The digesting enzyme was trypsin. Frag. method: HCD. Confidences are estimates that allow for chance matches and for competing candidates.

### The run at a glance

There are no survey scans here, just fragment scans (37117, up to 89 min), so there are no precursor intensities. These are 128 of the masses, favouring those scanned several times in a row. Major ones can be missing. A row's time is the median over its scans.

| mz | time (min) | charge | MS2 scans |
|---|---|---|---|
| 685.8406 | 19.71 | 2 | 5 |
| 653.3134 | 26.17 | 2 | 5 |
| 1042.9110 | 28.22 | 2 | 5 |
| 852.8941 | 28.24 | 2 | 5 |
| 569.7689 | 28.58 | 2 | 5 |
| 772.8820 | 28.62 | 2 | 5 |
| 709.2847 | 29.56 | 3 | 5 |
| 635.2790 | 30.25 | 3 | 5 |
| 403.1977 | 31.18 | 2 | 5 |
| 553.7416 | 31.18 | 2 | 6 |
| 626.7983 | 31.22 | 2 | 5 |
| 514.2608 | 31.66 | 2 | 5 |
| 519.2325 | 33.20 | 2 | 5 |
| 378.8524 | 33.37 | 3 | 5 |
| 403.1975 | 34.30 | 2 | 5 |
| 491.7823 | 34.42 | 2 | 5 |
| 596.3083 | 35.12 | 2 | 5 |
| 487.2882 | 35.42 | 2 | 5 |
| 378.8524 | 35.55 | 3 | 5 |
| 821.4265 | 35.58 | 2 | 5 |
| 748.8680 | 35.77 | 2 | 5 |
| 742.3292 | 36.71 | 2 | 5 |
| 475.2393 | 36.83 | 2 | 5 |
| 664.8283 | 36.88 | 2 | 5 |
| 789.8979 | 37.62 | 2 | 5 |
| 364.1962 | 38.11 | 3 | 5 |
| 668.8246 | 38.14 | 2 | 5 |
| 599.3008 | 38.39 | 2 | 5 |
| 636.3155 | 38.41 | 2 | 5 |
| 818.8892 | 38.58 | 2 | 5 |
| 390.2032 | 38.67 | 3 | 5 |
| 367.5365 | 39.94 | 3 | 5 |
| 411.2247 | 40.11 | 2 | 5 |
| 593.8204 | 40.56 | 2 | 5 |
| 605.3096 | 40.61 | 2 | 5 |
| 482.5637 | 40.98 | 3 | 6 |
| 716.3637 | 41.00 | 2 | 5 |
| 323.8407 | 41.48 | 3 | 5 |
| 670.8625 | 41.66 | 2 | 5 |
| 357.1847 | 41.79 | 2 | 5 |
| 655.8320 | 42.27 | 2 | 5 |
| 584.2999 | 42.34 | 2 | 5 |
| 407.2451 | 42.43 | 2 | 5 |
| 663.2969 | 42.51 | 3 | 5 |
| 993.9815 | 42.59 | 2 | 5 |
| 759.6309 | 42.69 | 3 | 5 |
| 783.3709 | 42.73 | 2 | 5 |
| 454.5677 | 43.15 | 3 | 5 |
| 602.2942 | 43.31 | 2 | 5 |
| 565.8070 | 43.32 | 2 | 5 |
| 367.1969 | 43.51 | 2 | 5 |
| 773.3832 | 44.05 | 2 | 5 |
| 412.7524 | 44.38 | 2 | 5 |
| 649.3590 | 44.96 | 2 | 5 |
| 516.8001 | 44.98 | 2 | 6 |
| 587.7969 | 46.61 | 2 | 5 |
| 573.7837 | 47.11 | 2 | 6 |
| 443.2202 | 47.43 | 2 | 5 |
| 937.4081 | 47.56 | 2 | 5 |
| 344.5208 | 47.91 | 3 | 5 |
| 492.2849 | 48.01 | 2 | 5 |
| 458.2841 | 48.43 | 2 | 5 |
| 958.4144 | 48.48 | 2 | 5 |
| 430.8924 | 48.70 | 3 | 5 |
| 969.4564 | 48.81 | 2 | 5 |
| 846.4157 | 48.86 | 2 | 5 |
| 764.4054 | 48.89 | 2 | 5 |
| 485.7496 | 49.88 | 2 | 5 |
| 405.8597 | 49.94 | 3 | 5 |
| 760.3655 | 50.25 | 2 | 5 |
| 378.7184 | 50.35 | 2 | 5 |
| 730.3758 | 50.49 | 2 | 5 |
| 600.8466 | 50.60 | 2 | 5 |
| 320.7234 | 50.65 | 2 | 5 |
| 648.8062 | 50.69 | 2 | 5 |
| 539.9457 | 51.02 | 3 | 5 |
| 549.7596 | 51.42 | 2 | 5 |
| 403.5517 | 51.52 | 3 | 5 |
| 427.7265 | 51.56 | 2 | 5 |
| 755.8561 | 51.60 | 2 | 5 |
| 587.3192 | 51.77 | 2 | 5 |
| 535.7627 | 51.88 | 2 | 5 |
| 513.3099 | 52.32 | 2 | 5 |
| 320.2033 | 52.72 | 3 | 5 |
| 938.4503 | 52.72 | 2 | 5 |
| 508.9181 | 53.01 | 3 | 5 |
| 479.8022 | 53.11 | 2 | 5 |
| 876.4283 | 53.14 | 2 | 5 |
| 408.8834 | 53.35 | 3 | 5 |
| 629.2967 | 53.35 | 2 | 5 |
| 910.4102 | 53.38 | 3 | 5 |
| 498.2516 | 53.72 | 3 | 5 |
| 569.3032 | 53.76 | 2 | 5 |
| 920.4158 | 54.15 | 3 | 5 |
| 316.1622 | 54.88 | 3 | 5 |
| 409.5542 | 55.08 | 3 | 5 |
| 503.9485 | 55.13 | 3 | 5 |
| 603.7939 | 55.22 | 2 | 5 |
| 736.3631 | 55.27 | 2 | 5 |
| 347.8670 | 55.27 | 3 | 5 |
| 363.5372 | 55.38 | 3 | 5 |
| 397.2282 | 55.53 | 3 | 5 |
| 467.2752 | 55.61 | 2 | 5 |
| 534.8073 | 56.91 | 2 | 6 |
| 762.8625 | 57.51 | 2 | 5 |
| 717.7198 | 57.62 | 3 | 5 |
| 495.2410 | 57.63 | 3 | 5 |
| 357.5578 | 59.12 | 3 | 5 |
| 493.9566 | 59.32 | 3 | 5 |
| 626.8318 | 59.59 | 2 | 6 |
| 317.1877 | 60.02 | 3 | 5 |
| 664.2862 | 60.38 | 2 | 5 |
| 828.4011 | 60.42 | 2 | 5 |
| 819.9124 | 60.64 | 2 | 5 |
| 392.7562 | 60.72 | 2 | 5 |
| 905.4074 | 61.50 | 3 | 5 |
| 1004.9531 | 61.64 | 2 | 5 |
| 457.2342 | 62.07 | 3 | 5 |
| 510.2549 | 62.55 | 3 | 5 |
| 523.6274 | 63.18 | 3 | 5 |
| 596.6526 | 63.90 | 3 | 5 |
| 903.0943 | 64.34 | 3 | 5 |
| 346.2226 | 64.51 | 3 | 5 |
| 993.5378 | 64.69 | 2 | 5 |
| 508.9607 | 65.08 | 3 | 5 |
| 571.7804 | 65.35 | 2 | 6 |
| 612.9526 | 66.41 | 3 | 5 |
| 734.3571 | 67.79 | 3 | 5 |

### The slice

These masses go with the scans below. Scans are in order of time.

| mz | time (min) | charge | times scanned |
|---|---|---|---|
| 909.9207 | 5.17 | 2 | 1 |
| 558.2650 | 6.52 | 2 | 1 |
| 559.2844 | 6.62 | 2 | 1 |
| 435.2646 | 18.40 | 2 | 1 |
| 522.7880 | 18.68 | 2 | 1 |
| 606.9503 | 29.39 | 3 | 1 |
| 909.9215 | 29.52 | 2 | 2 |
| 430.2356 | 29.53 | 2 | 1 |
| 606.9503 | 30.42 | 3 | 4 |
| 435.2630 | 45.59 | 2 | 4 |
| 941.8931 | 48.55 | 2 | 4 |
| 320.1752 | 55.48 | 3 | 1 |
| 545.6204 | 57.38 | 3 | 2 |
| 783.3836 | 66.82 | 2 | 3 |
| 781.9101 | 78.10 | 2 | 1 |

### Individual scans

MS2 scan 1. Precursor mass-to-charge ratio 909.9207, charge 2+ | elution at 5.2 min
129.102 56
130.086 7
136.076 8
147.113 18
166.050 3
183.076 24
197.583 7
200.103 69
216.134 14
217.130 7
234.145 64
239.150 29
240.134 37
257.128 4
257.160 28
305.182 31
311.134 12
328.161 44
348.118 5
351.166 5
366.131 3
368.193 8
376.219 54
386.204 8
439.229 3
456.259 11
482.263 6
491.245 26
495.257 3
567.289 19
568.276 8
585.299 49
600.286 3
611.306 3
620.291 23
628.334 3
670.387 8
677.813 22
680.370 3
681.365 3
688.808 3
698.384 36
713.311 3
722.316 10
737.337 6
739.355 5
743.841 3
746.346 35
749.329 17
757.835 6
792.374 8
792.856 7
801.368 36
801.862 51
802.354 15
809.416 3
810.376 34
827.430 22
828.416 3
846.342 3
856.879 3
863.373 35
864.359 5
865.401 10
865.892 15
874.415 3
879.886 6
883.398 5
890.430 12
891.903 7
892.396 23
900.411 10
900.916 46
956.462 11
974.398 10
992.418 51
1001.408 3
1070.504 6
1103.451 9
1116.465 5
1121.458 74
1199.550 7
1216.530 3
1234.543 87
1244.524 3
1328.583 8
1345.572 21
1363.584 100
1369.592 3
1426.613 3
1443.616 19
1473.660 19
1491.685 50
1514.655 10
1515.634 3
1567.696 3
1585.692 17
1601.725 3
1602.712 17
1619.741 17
Assigned peaks: y1-H2O 129.102; y1-NH3 130.086; y1 147.113; b2-NH3 183.076; b2 200.103; y2-H2O 216.134; y2 234.145; internal QK 257.160; y3 305.182; b3-NH3 311.134; b3 328.161; internal QKE-H2O 368.193; y4 376.219; internal QKE 386.204; b4-NH3 439.229; b4 456.259; y5 491.245; b5-H2O 567.289; b5-NH3 568.276; b5 585.299; b10²⁺ 600.286; y6 620.291; a6 670.387; b6-H2O 680.370; b6-NH3 681.365; b6 698.384; b12-H2O²⁺ 713.311; b12²⁺ 722.316; y13-H2O²⁺ 737.337; y13²⁺ 746.346; y7 749.329; b13²⁺ 757.835; y14-H2O²⁺ 801.368; y14-NH3²⁺ 801.862; b7-H2O 809.416; y14²⁺ 810.376; b7 827.430; y8-NH3 846.342; y8 863.373; y15-H2O²⁺ 865.401; y15-NH3²⁺ 865.892; p-H2O²⁺ 900.916; b8 956.462; y9-H2O 974.398; y9 992.418; b9 1070.504; y10-H2O 1103.451; y10 1121.458; b10 1199.550; y11-H2O 1216.530; y11 1234.543; b11 1328.583; y12-H2O 1345.572; y12 1363.584; b12-NH3 1426.613; b12 1443.616; y13-H2O 1473.660; y13 1491.685; b13 1514.655; b14-H2O 1567.696; b14 1585.692; y14-H2O 1601.725; y14-NH3 1602.712; y14 1619.741
Best hit: AQQKELEENEEDAASK (firm, 99%)

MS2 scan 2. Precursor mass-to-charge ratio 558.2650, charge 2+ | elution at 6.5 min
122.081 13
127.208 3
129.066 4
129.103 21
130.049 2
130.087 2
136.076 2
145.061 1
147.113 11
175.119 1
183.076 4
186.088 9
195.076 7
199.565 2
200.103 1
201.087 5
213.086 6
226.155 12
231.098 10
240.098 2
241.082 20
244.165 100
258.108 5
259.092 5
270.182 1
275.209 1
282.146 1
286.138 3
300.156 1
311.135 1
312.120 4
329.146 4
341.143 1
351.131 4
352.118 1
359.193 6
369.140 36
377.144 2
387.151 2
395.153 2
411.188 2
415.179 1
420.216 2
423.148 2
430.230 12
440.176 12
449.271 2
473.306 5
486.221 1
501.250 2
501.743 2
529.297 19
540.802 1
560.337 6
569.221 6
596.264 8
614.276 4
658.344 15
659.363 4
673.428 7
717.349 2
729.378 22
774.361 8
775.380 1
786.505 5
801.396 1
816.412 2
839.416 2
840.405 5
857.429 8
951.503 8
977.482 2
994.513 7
Assigned peaks: y1-H2O 129.103; y1-NH3 130.087; y1 147.113; internal AE-H2O 183.076; internal QA 200.103; internal AE 201.087; internal DP 213.086; y2-H2O 226.155; a2 231.098; internal EQ-H2O 240.098; b2-H2O 241.082; y2 244.165; internal EQ 258.108; b2 259.092; internal AEV-H2O 282.146; internal VAD 286.138; internal AEV 300.156; internal EQA-H2O 311.135; internal EQA 329.146; y3 359.193; b3-H2O 369.140; b3 387.151; internal EVAD 415.179; y8-H2O²⁺ 420.216; y4 430.230; b4-H2O 440.176; y5 529.297; b5-H2O 569.221; y6 658.344; y7 729.378; y8-NH3 840.405; y8 857.429
Best hit: EEQAEVADPK (firm, 99%)

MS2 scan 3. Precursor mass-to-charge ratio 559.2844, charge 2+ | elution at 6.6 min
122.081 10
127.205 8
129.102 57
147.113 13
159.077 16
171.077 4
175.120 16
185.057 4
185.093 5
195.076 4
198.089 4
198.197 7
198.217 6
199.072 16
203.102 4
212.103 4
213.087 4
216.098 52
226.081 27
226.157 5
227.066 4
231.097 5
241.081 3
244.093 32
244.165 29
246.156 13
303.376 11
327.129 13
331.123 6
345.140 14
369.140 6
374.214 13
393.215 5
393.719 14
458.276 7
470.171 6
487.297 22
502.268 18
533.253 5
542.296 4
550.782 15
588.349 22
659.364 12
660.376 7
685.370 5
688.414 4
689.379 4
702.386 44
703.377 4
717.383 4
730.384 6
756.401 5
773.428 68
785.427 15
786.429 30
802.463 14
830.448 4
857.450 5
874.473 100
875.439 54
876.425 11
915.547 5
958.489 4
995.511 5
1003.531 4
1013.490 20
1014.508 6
Assigned peaks: y1 175.120; internal ET-CO 203.102; internal ET-H2O 213.087; a2 216.098; b2-H2O 226.081; b2-NH3 227.066; internal ET 231.097; b2 244.093; y2 246.156; b3-H2O 327.129; b3 345.140; y3 374.214; y4 487.297; y9²⁺ 502.268; y5 588.349; y6-NH3 685.370; y6 702.386; y7-NH3 756.401; y7 773.428; y8-NH3 857.450; y8 874.473; y9 1003.531
Best hit: NETANTLQAR (firm, 99%)

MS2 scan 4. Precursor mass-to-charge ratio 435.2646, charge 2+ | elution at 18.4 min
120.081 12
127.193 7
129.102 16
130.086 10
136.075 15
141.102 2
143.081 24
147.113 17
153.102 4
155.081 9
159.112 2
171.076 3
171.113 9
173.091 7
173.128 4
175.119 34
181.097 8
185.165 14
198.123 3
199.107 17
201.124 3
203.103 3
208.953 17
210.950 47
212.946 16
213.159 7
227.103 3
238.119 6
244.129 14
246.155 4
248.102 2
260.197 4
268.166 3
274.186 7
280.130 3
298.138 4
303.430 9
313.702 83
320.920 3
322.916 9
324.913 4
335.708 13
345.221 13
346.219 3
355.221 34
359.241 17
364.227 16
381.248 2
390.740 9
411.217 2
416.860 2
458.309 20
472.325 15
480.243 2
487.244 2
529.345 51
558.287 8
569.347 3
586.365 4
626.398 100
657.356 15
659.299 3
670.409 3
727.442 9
Assigned peaks: internal AV 171.113; y1 175.119; internal VL-CO 185.165; internal VL 213.159; b2-NH3 227.103; b2 244.129; y2 246.155; internal PAV 268.166; y6²⁺ 313.702; y3 359.241; internal PAVL 381.248; y4 458.309; y5 529.345; y6 626.398
Best hit: KDPAVLAR (firm, 99%)

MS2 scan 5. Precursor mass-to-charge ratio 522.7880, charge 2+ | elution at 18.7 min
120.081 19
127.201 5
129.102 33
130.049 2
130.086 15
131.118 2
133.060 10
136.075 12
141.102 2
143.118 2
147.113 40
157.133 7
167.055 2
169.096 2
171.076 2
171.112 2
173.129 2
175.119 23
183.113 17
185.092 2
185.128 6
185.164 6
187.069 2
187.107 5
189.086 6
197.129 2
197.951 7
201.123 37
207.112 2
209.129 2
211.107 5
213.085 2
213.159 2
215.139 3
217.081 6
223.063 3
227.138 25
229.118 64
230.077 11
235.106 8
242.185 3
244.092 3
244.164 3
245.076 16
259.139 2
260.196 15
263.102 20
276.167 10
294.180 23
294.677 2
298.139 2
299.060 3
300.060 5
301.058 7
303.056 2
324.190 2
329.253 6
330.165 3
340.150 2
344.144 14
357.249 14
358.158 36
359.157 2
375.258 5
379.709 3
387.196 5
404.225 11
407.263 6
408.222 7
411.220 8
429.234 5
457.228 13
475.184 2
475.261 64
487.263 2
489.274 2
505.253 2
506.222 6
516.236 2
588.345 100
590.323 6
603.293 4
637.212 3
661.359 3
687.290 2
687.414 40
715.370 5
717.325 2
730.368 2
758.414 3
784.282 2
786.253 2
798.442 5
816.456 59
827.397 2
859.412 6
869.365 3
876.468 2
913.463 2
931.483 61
Assigned peaks: internal IA-CO 157.133; y1 175.119; internal IA 185.128; internal VI-CO 185.164; a2 201.123; b2-H2O 211.107; internal VI 213.159; internal DE-CO 217.081; b2 229.118; internal DE 245.076; y2-NH3 259.139; y2 276.167; y5²⁺ 294.677; a3 330.165; b3-H2O 340.150; internal DEV 344.144; b3 358.158; y3-NH3 387.196; y3 404.225; a4 429.234; b4 457.228; y4 475.261; y5 588.345; y6 687.414; y7-H2O 798.442; y7 816.456; y8 931.483
Best hit: IDEVIAQTR (firm, 99%)

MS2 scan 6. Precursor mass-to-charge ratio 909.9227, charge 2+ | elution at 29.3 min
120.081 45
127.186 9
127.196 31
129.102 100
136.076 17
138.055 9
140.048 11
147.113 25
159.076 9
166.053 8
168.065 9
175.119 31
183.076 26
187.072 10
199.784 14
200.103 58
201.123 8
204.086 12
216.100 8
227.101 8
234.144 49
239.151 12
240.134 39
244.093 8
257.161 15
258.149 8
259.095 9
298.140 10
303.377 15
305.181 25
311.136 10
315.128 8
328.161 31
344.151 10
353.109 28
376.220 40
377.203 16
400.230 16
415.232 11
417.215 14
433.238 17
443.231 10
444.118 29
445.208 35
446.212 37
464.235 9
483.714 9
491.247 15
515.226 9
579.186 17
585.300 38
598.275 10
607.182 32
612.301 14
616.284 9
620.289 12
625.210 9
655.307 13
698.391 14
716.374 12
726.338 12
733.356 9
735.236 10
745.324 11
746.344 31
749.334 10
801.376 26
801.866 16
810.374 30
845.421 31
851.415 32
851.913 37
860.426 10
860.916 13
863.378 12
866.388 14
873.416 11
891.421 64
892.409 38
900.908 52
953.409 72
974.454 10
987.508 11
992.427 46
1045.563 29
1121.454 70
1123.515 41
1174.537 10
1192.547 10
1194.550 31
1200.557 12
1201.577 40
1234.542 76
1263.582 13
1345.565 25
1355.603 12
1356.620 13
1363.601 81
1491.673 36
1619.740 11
The same precursor as scan 1, but 24 min later. The peaks in common include that scan's y9, y10, y11, y12, y13, y13²⁺, y14 and y14²⁺.
Assigned peaks: y1-H2O 129.102; y1 147.113; b2-NH3 183.076; b2 200.103; y2 234.144; y3 305.181; b3-NH3 311.136; b3 328.161; y4 376.220; y5 491.247; b5 585.300; y6 620.289; b6 698.391; y13²⁺ 746.344; y7 749.334; y14-H2O²⁺ 801.376; y14-NH3²⁺ 801.866; y14²⁺ 810.374; y8 863.378; p-H2O²⁺ 900.908; y9 992.427; y10 1121.454; y11 1234.542; y12-H2O 1345.565; y12 1363.601; y13 1491.673; y14 1619.740
Best hit: AQQKELEENEEDAASK (firm, 99%)

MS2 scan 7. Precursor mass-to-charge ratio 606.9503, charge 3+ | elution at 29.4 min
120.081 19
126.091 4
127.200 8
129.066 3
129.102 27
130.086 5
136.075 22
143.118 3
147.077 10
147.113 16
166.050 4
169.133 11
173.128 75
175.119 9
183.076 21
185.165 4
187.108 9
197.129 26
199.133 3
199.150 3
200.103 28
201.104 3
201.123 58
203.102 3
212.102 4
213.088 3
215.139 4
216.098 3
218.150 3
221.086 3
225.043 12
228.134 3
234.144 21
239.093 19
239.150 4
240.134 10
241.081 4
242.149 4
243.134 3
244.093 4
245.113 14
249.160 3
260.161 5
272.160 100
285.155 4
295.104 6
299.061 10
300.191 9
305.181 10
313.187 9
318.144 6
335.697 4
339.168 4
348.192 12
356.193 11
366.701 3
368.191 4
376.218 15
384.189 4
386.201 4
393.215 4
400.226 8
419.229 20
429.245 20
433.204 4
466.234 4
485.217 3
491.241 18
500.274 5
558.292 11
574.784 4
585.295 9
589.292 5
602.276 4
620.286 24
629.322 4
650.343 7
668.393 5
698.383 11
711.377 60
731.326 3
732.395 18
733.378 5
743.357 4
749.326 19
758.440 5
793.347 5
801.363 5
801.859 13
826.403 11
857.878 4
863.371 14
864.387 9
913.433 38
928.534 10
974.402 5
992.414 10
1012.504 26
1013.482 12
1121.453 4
The same neutral mass as scan 6, in a different charge state and at about the same time. The peaks in common include scan 6's y3, y4, y5, y6, y7, y8, y9 and y10.
Assigned peaks: y1-H2O 129.102; y1-NH3 130.086; y1 147.113; b2-NH3 183.076; b2 200.103; b2 iso1 201.104; y2 234.144; y3 305.181; internal QKE-H2O 368.191; y4 376.218; internal QKE 386.201; y5 491.241; b5 585.295; y6-H2O 602.276; y6 620.286; b6 698.383; y7-H2O 731.326; y7 749.326; b14²⁺ 793.347; y14-H2O²⁺ 801.363; y14-NH3²⁺ 801.859; y8 863.371; y9-H2O 974.402; y9 992.414; y10 1121.453
Best hit: AQQKELEENEEDAASK (firm, 99%)

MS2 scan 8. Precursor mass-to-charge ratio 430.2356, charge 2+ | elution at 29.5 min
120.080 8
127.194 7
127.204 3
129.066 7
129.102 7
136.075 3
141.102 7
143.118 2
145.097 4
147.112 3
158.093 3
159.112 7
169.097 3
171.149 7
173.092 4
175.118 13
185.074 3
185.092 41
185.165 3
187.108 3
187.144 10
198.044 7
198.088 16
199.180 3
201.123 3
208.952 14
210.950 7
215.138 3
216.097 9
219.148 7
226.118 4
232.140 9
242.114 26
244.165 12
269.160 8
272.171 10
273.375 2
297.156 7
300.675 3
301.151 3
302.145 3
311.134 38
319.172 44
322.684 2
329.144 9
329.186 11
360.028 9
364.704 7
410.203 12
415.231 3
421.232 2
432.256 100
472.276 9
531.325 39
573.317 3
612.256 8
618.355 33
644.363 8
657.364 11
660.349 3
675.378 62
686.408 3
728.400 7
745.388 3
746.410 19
Assigned peaks: internal AG 129.066; y1-NH3 158.093; internal SV-CO 159.112; internal SV-H2O 169.097; y1 175.118; b2 185.092; internal SV 187.108; internal AGS-H2O 198.088; internal LS 201.123; internal AGS 216.097; y2 232.140; b3 242.114; y6-H2O²⁺ 300.675; a4 301.151; y3-NH3 302.145; b4-H2O 311.134; y3 319.172; b4 329.144; y7-H2O²⁺ 329.186; y8-H2O²⁺ 364.704; b5-H2O 410.203; y4-NH3 415.231; p-H2O²⁺ 421.232; y4 432.256; y5 531.325; y6 618.355; y7-H2O 657.364; y7 675.378; y8-H2O 728.400; y8 746.410
Best hit: (ac)-AAGSVLSGR (firm, 99%)

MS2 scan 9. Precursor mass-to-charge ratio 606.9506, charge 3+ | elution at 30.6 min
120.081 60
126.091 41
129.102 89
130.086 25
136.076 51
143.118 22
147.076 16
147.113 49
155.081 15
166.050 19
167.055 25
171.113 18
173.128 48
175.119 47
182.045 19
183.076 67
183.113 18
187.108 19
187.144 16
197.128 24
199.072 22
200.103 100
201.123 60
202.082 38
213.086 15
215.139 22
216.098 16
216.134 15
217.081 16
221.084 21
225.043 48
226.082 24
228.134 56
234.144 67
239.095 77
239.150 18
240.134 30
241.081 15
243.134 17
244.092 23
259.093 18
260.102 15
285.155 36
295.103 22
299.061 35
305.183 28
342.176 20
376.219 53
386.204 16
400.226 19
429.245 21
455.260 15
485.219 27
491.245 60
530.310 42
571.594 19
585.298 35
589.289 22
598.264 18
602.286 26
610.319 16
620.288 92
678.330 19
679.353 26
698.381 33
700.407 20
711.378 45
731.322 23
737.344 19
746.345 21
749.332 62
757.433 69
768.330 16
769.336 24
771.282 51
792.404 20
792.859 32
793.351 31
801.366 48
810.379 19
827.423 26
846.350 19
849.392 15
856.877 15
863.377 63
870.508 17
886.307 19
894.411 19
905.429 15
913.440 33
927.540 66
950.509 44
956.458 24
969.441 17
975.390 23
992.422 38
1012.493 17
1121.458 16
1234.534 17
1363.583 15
The same neutral mass as scan 6, at another charge. The peaks in common include that scan's y7, y8, y9, y10, y11, y12, y13²⁺ and y14²⁺.
Assigned peaks: y1-H2O 129.102; y1-NH3 130.086; y1 147.113; b2-NH3 183.076; b2 200.103; y2-H2O 216.134; y2 234.144; y3 305.183; y4 376.219; internal QKE 386.204; y5 491.245; b5 585.298; y6 620.288; b6 698.381; y7-H2O 731.322; y13-H2O²⁺ 737.344; y13²⁺ 746.345; y7 749.332; b14²⁺ 793.351; y14-H2O²⁺ 801.366; y14²⁺ 810.379; b7 827.423; y8-NH3 846.350; y8 863.377; b8 956.458; y9-NH3 975.390; y9 992.422; y10 1121.458; y11 1234.534; y12 1363.583
Best hit: AQQKELEENEEDAASK (firm, 99%)

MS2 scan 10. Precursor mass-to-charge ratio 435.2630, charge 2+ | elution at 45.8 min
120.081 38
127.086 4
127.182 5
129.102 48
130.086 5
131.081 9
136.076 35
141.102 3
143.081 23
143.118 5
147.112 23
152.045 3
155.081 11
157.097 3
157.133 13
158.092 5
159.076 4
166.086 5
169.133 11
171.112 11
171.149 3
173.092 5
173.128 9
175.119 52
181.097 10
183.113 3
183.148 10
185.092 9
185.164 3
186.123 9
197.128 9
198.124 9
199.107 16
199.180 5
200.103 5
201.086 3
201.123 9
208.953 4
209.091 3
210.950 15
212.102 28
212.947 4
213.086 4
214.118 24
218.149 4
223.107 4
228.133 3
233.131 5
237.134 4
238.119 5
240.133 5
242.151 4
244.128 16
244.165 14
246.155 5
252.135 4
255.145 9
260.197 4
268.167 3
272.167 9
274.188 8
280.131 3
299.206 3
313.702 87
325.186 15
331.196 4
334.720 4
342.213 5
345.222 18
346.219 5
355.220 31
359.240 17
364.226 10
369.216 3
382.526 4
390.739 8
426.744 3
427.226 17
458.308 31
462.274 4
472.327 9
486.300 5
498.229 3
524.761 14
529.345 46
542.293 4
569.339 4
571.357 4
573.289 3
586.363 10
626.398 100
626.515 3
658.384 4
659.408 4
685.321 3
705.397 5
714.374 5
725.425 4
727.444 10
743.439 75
The same precursor as scan 4, but 27 min later. Shared peaks include scan 4's b2, y1, y2, y3, y4, y5, y6 and y6²⁺.
Assigned peaks: y1-NH3 158.092; y1 175.119; b2 244.128; y2 246.155; internal PAV 268.167; y6²⁺ 313.702; y3-NH3 342.213; y3 359.240; y4 458.308; y5 529.345; y6 626.398
Best hit: KDPAVLAR (firm, 99%)

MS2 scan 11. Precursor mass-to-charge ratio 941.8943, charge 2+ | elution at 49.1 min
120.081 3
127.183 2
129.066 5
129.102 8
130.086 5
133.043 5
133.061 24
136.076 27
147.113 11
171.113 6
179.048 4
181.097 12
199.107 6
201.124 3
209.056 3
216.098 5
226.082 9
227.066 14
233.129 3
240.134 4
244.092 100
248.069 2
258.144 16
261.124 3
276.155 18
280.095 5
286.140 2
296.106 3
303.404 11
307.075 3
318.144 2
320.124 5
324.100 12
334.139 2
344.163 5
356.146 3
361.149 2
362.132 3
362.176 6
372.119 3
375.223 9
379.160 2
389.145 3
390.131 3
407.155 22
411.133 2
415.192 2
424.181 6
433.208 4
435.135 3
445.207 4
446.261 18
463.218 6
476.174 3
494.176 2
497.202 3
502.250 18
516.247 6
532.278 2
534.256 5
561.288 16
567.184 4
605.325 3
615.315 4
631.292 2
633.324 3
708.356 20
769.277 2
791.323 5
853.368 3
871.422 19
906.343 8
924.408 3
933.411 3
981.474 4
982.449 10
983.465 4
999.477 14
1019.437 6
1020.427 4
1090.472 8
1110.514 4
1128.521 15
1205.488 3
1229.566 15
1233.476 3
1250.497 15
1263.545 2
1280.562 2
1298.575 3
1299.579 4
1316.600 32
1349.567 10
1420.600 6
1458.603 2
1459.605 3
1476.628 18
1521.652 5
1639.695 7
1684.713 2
Assigned peaks: Imm-F 120.081; y1-H2O 129.102; y1-NH3 130.086; Imm-C(cam) 133.043; Imm-Y 136.076; y1 147.113; internal AV 171.113; a2 216.098; b2-H2O 226.082; b2-NH3 227.066; b2 244.092; internal C(cam)S 248.069; y2-H2O 258.144; y2 276.155; internal DAV 286.140; internal YC(cam)-CO 296.106; internal YC(cam) 324.100; internal FDA 334.139; y3 375.223; a3 379.160; b3-H2O 389.145; b3-NH3 390.131; b3 407.155; internal YC(cam)S 411.133; internal FDAV 433.208; y4 446.261; internal YFDA 497.202; y5 561.288; b4 567.184; y6 708.356; y7 871.422; y8-H2O 981.474; y8-NH3 982.449; y8 999.477; y9-H2O 1110.514; y9 1128.521; y10 1229.566; y11-NH3 1299.579; y11 1316.600; y12-NH3 1459.605; y12 1476.628; y13 1639.695
Best hit: DQYC(cam)STEQYFDAVEK (firm, 99%)

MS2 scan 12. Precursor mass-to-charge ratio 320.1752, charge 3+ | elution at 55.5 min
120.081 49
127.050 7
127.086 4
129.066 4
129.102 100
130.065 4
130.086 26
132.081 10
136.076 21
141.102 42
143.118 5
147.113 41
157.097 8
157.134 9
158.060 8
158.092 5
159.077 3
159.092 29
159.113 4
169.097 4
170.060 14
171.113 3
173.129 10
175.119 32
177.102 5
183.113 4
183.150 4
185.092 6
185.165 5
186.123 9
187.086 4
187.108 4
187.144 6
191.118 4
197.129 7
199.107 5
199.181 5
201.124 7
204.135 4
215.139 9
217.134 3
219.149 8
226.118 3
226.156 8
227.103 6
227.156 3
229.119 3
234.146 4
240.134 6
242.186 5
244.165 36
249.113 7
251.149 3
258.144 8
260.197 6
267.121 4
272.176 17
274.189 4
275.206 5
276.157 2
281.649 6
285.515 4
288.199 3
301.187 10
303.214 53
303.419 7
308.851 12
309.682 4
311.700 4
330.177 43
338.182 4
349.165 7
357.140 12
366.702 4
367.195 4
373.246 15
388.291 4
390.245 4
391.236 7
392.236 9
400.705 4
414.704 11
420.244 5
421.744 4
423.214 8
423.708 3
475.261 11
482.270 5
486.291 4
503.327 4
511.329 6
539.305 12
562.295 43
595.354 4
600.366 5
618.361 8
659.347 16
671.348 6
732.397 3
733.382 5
Assigned peaks: y1-NH3 158.092; Imm-W 159.092; y1 175.119; a2 272.176; y5²⁺ 281.649; y2 303.214; y6²⁺ 330.177; internal PSGD 357.140; y7-NH3²⁺ 414.704; y7²⁺ 423.214; y4 475.261; y5 562.295; y6 659.347
Best hit: IWPSGDKR (firm, 99%)

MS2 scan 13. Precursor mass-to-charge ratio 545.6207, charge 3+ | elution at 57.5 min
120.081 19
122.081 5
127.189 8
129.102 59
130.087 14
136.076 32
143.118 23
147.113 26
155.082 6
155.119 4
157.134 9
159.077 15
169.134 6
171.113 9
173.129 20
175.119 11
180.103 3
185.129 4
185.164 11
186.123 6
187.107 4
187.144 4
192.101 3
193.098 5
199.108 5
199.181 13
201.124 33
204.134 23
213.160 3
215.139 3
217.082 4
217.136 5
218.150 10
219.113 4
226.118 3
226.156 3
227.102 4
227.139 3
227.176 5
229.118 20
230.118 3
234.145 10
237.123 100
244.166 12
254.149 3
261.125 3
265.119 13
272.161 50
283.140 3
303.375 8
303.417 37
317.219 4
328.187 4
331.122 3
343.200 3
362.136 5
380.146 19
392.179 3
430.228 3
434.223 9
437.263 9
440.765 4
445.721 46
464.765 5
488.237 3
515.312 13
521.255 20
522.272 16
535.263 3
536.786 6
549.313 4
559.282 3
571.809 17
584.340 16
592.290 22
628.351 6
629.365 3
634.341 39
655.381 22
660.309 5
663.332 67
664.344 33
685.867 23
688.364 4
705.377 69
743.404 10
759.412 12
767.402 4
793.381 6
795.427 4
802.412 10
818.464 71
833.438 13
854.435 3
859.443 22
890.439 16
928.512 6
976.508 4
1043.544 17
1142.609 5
Assigned peaks: y1-H2O 129.102; y1-NH3 130.087; Imm-Y 136.076; y1 147.113; y2-H2O 186.123; y2-NH3 187.107; y4-NH3²⁺ 201.124; y2 204.134; a2 237.123; internal TLG-H2O 254.149; b2 265.119; internal TLG 272.161; y3 317.219; internal DLV 328.187; b3-H2O 362.136; b3 380.146; internal YDL 392.179; y9²⁺ 464.765; y5 515.312; y10²⁺ 522.272; y11²⁺ 571.809; b5 592.290; y12²⁺ 628.351; y6 629.365; y13²⁺ 685.867; y7 743.404; y14²⁺ 767.402; y9 928.512; y10 1043.544; y11 1142.609
Best hit: TYDLVDGKNNPTLGK (firm, 99%)
Likely interfering peptide: KADIGVAM(ox)GIAGSDVSK/3 at m/z 545.62, with y2 234.145; b6 584.340; b7 655.381; y7 663.332; b8 802.412; y9 833.438

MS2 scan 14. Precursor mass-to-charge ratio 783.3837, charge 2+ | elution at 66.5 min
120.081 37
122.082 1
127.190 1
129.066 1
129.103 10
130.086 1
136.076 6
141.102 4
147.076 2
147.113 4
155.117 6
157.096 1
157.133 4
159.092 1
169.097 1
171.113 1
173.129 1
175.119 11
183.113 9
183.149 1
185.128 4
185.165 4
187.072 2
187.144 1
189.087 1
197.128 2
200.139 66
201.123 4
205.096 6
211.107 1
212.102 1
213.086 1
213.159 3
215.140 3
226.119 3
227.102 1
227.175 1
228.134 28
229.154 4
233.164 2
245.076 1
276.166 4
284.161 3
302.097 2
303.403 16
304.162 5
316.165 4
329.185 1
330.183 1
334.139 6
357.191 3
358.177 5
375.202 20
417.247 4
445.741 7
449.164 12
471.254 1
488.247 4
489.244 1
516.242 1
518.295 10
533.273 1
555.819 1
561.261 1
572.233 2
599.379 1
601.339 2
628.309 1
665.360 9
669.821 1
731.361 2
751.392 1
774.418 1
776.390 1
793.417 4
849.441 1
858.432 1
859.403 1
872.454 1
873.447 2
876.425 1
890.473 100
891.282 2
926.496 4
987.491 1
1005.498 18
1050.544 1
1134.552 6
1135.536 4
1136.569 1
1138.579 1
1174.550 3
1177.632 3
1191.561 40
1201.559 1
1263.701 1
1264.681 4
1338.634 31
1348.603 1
Assigned peaks: Imm-F 120.081; y1 175.119; internal GE 187.072; internal TI-CO 187.144; internal TI-H2O 197.128; a2 200.139; internal FG 205.096; b2-NH3 211.107; internal DP 213.086; internal TI 215.140; internal PQ 226.119; b2 228.134; internal ED 245.076; internal GED 302.097; y2 304.162; internal FGE 334.139; b3-H2O 357.191; b3-NH3 358.177; b3 375.202; y3 417.247; y7²⁺ 445.741; internal FGED 449.164; y4 518.295; a5 533.273; b5 561.261; y5 665.360; y11²⁺ 669.821; y6-NH3 776.390; y6 793.417; y7-H2O 872.454; y7-NH3 873.447; y7 890.473; y8-H2O 987.491; y8 1005.498; y9 1134.552; y10-NH3 1174.550; y10 1191.561; y11 1338.634
Best hit: NIFGEDPQFTIER (tentative, 50%); alternatively NLFGEDPQFTIER (tentative, 50%)

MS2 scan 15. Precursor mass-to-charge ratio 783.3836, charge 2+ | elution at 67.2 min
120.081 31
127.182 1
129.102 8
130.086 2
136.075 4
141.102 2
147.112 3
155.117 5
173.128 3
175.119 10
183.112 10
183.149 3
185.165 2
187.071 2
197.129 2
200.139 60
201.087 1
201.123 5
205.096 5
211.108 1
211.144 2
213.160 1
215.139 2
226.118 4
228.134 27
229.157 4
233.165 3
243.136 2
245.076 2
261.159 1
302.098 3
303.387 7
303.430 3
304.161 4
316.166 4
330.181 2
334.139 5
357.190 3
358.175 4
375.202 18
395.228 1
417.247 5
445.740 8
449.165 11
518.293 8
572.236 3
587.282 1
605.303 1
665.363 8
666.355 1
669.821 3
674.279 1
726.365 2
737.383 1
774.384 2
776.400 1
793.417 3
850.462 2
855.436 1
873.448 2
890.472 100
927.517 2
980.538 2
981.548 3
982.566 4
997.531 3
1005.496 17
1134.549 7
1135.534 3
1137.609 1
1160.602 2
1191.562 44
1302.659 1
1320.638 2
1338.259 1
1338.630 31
Assigned peaks: Imm-F 120.081; y1 175.119; internal GE 187.071; internal TI-H2O 197.129; a2 200.139; internal FG 205.096; b2-NH3 211.108; internal TI 215.139; internal PQ 226.118; b2 228.134; internal IF-CO 233.165; internal IE 243.136; internal ED 245.076; internal IF 261.159; internal GED 302.098; y2 304.161; internal FGE 334.139; b3-H2O 357.190; b3-NH3 358.175; b3 375.202; y3 417.247; y7²⁺ 445.740; internal FGED 449.165; y4 518.293; y10-H2O²⁺ 587.282; y5 665.363; y11²⁺ 669.821; y12²⁺ 726.365; p-H2O²⁺ 774.384; y6-NH3 776.400; y6 793.417; y7-NH3 873.448; y7 890.472; y8 1005.496; y9 1134.549; y10 1191.562; y11 1338.630
Best hit: NIFGEDPQFTIER (tentative, 50%); alternatively NLFGEDPQFTIER (tentative, 50%)

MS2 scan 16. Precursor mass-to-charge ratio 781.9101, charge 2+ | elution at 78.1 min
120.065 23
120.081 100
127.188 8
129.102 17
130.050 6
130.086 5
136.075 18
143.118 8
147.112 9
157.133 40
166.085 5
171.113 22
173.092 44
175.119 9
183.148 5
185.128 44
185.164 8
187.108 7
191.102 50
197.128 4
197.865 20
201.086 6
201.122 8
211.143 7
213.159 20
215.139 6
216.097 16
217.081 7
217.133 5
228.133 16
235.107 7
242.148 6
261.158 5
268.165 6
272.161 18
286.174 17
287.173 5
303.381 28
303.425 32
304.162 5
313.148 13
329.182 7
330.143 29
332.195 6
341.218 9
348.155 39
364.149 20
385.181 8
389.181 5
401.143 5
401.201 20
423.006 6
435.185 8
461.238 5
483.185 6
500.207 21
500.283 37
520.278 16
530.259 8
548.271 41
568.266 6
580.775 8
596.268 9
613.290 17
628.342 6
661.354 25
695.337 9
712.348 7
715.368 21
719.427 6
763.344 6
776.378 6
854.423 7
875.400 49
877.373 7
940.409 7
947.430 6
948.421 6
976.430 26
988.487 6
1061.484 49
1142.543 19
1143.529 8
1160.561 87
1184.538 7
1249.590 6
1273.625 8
Assigned peaks: y1 120.065; Imm-F 120.081; internal VA-CO 143.118; a2 157.133; internal VA 171.113; y2-H2O 173.092; b2 185.128; internal VL-CO 185.164; y2 191.102; internal IT-H2O 197.128; internal VL 213.159; internal IT 215.139; internal TD 217.081; internal FI 261.158; b3-H2O 268.165; y3-H2O 272.161; b3 286.174; internal TDF 364.149; b4 401.201; a5 520.278; b5-H2O 530.259; b5 548.271; b6 661.354; b7 776.378; b10 947.430; b11 1061.484; b12-H2O 1142.543; b12-NH3 1143.529; b12 1160.561; b13 1273.625
Best hit: AITDFIDGGGNVLVAT (firm, 99%)

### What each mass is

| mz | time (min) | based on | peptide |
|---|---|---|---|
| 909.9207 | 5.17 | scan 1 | AQQKELEENEEDAASK |
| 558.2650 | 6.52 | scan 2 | EEQAEVADPK |
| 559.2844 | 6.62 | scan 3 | NETANTLQAR |
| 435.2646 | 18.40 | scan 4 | KDPAVLAR |
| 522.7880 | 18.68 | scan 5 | IDEVIAQTR |
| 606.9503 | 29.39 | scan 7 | AQQKELEENEEDAASK |
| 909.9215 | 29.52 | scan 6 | AQQKELEENEEDAASK |
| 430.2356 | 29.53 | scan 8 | (ac)-AAGSVLSGR |
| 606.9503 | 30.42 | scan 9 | AQQKELEENEEDAASK |
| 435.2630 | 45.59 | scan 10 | KDPAVLAR |
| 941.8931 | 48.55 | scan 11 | DQYC(cam)STEQYFDAVEK |
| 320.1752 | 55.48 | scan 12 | IWPSGDKR |
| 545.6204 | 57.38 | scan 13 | TYDLVDGKNNPTLGK |
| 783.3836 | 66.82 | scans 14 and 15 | NIFGEDPQFTIER (I or L uncertain) |
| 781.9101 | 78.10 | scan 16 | AITDFIDGGGNVLVAT |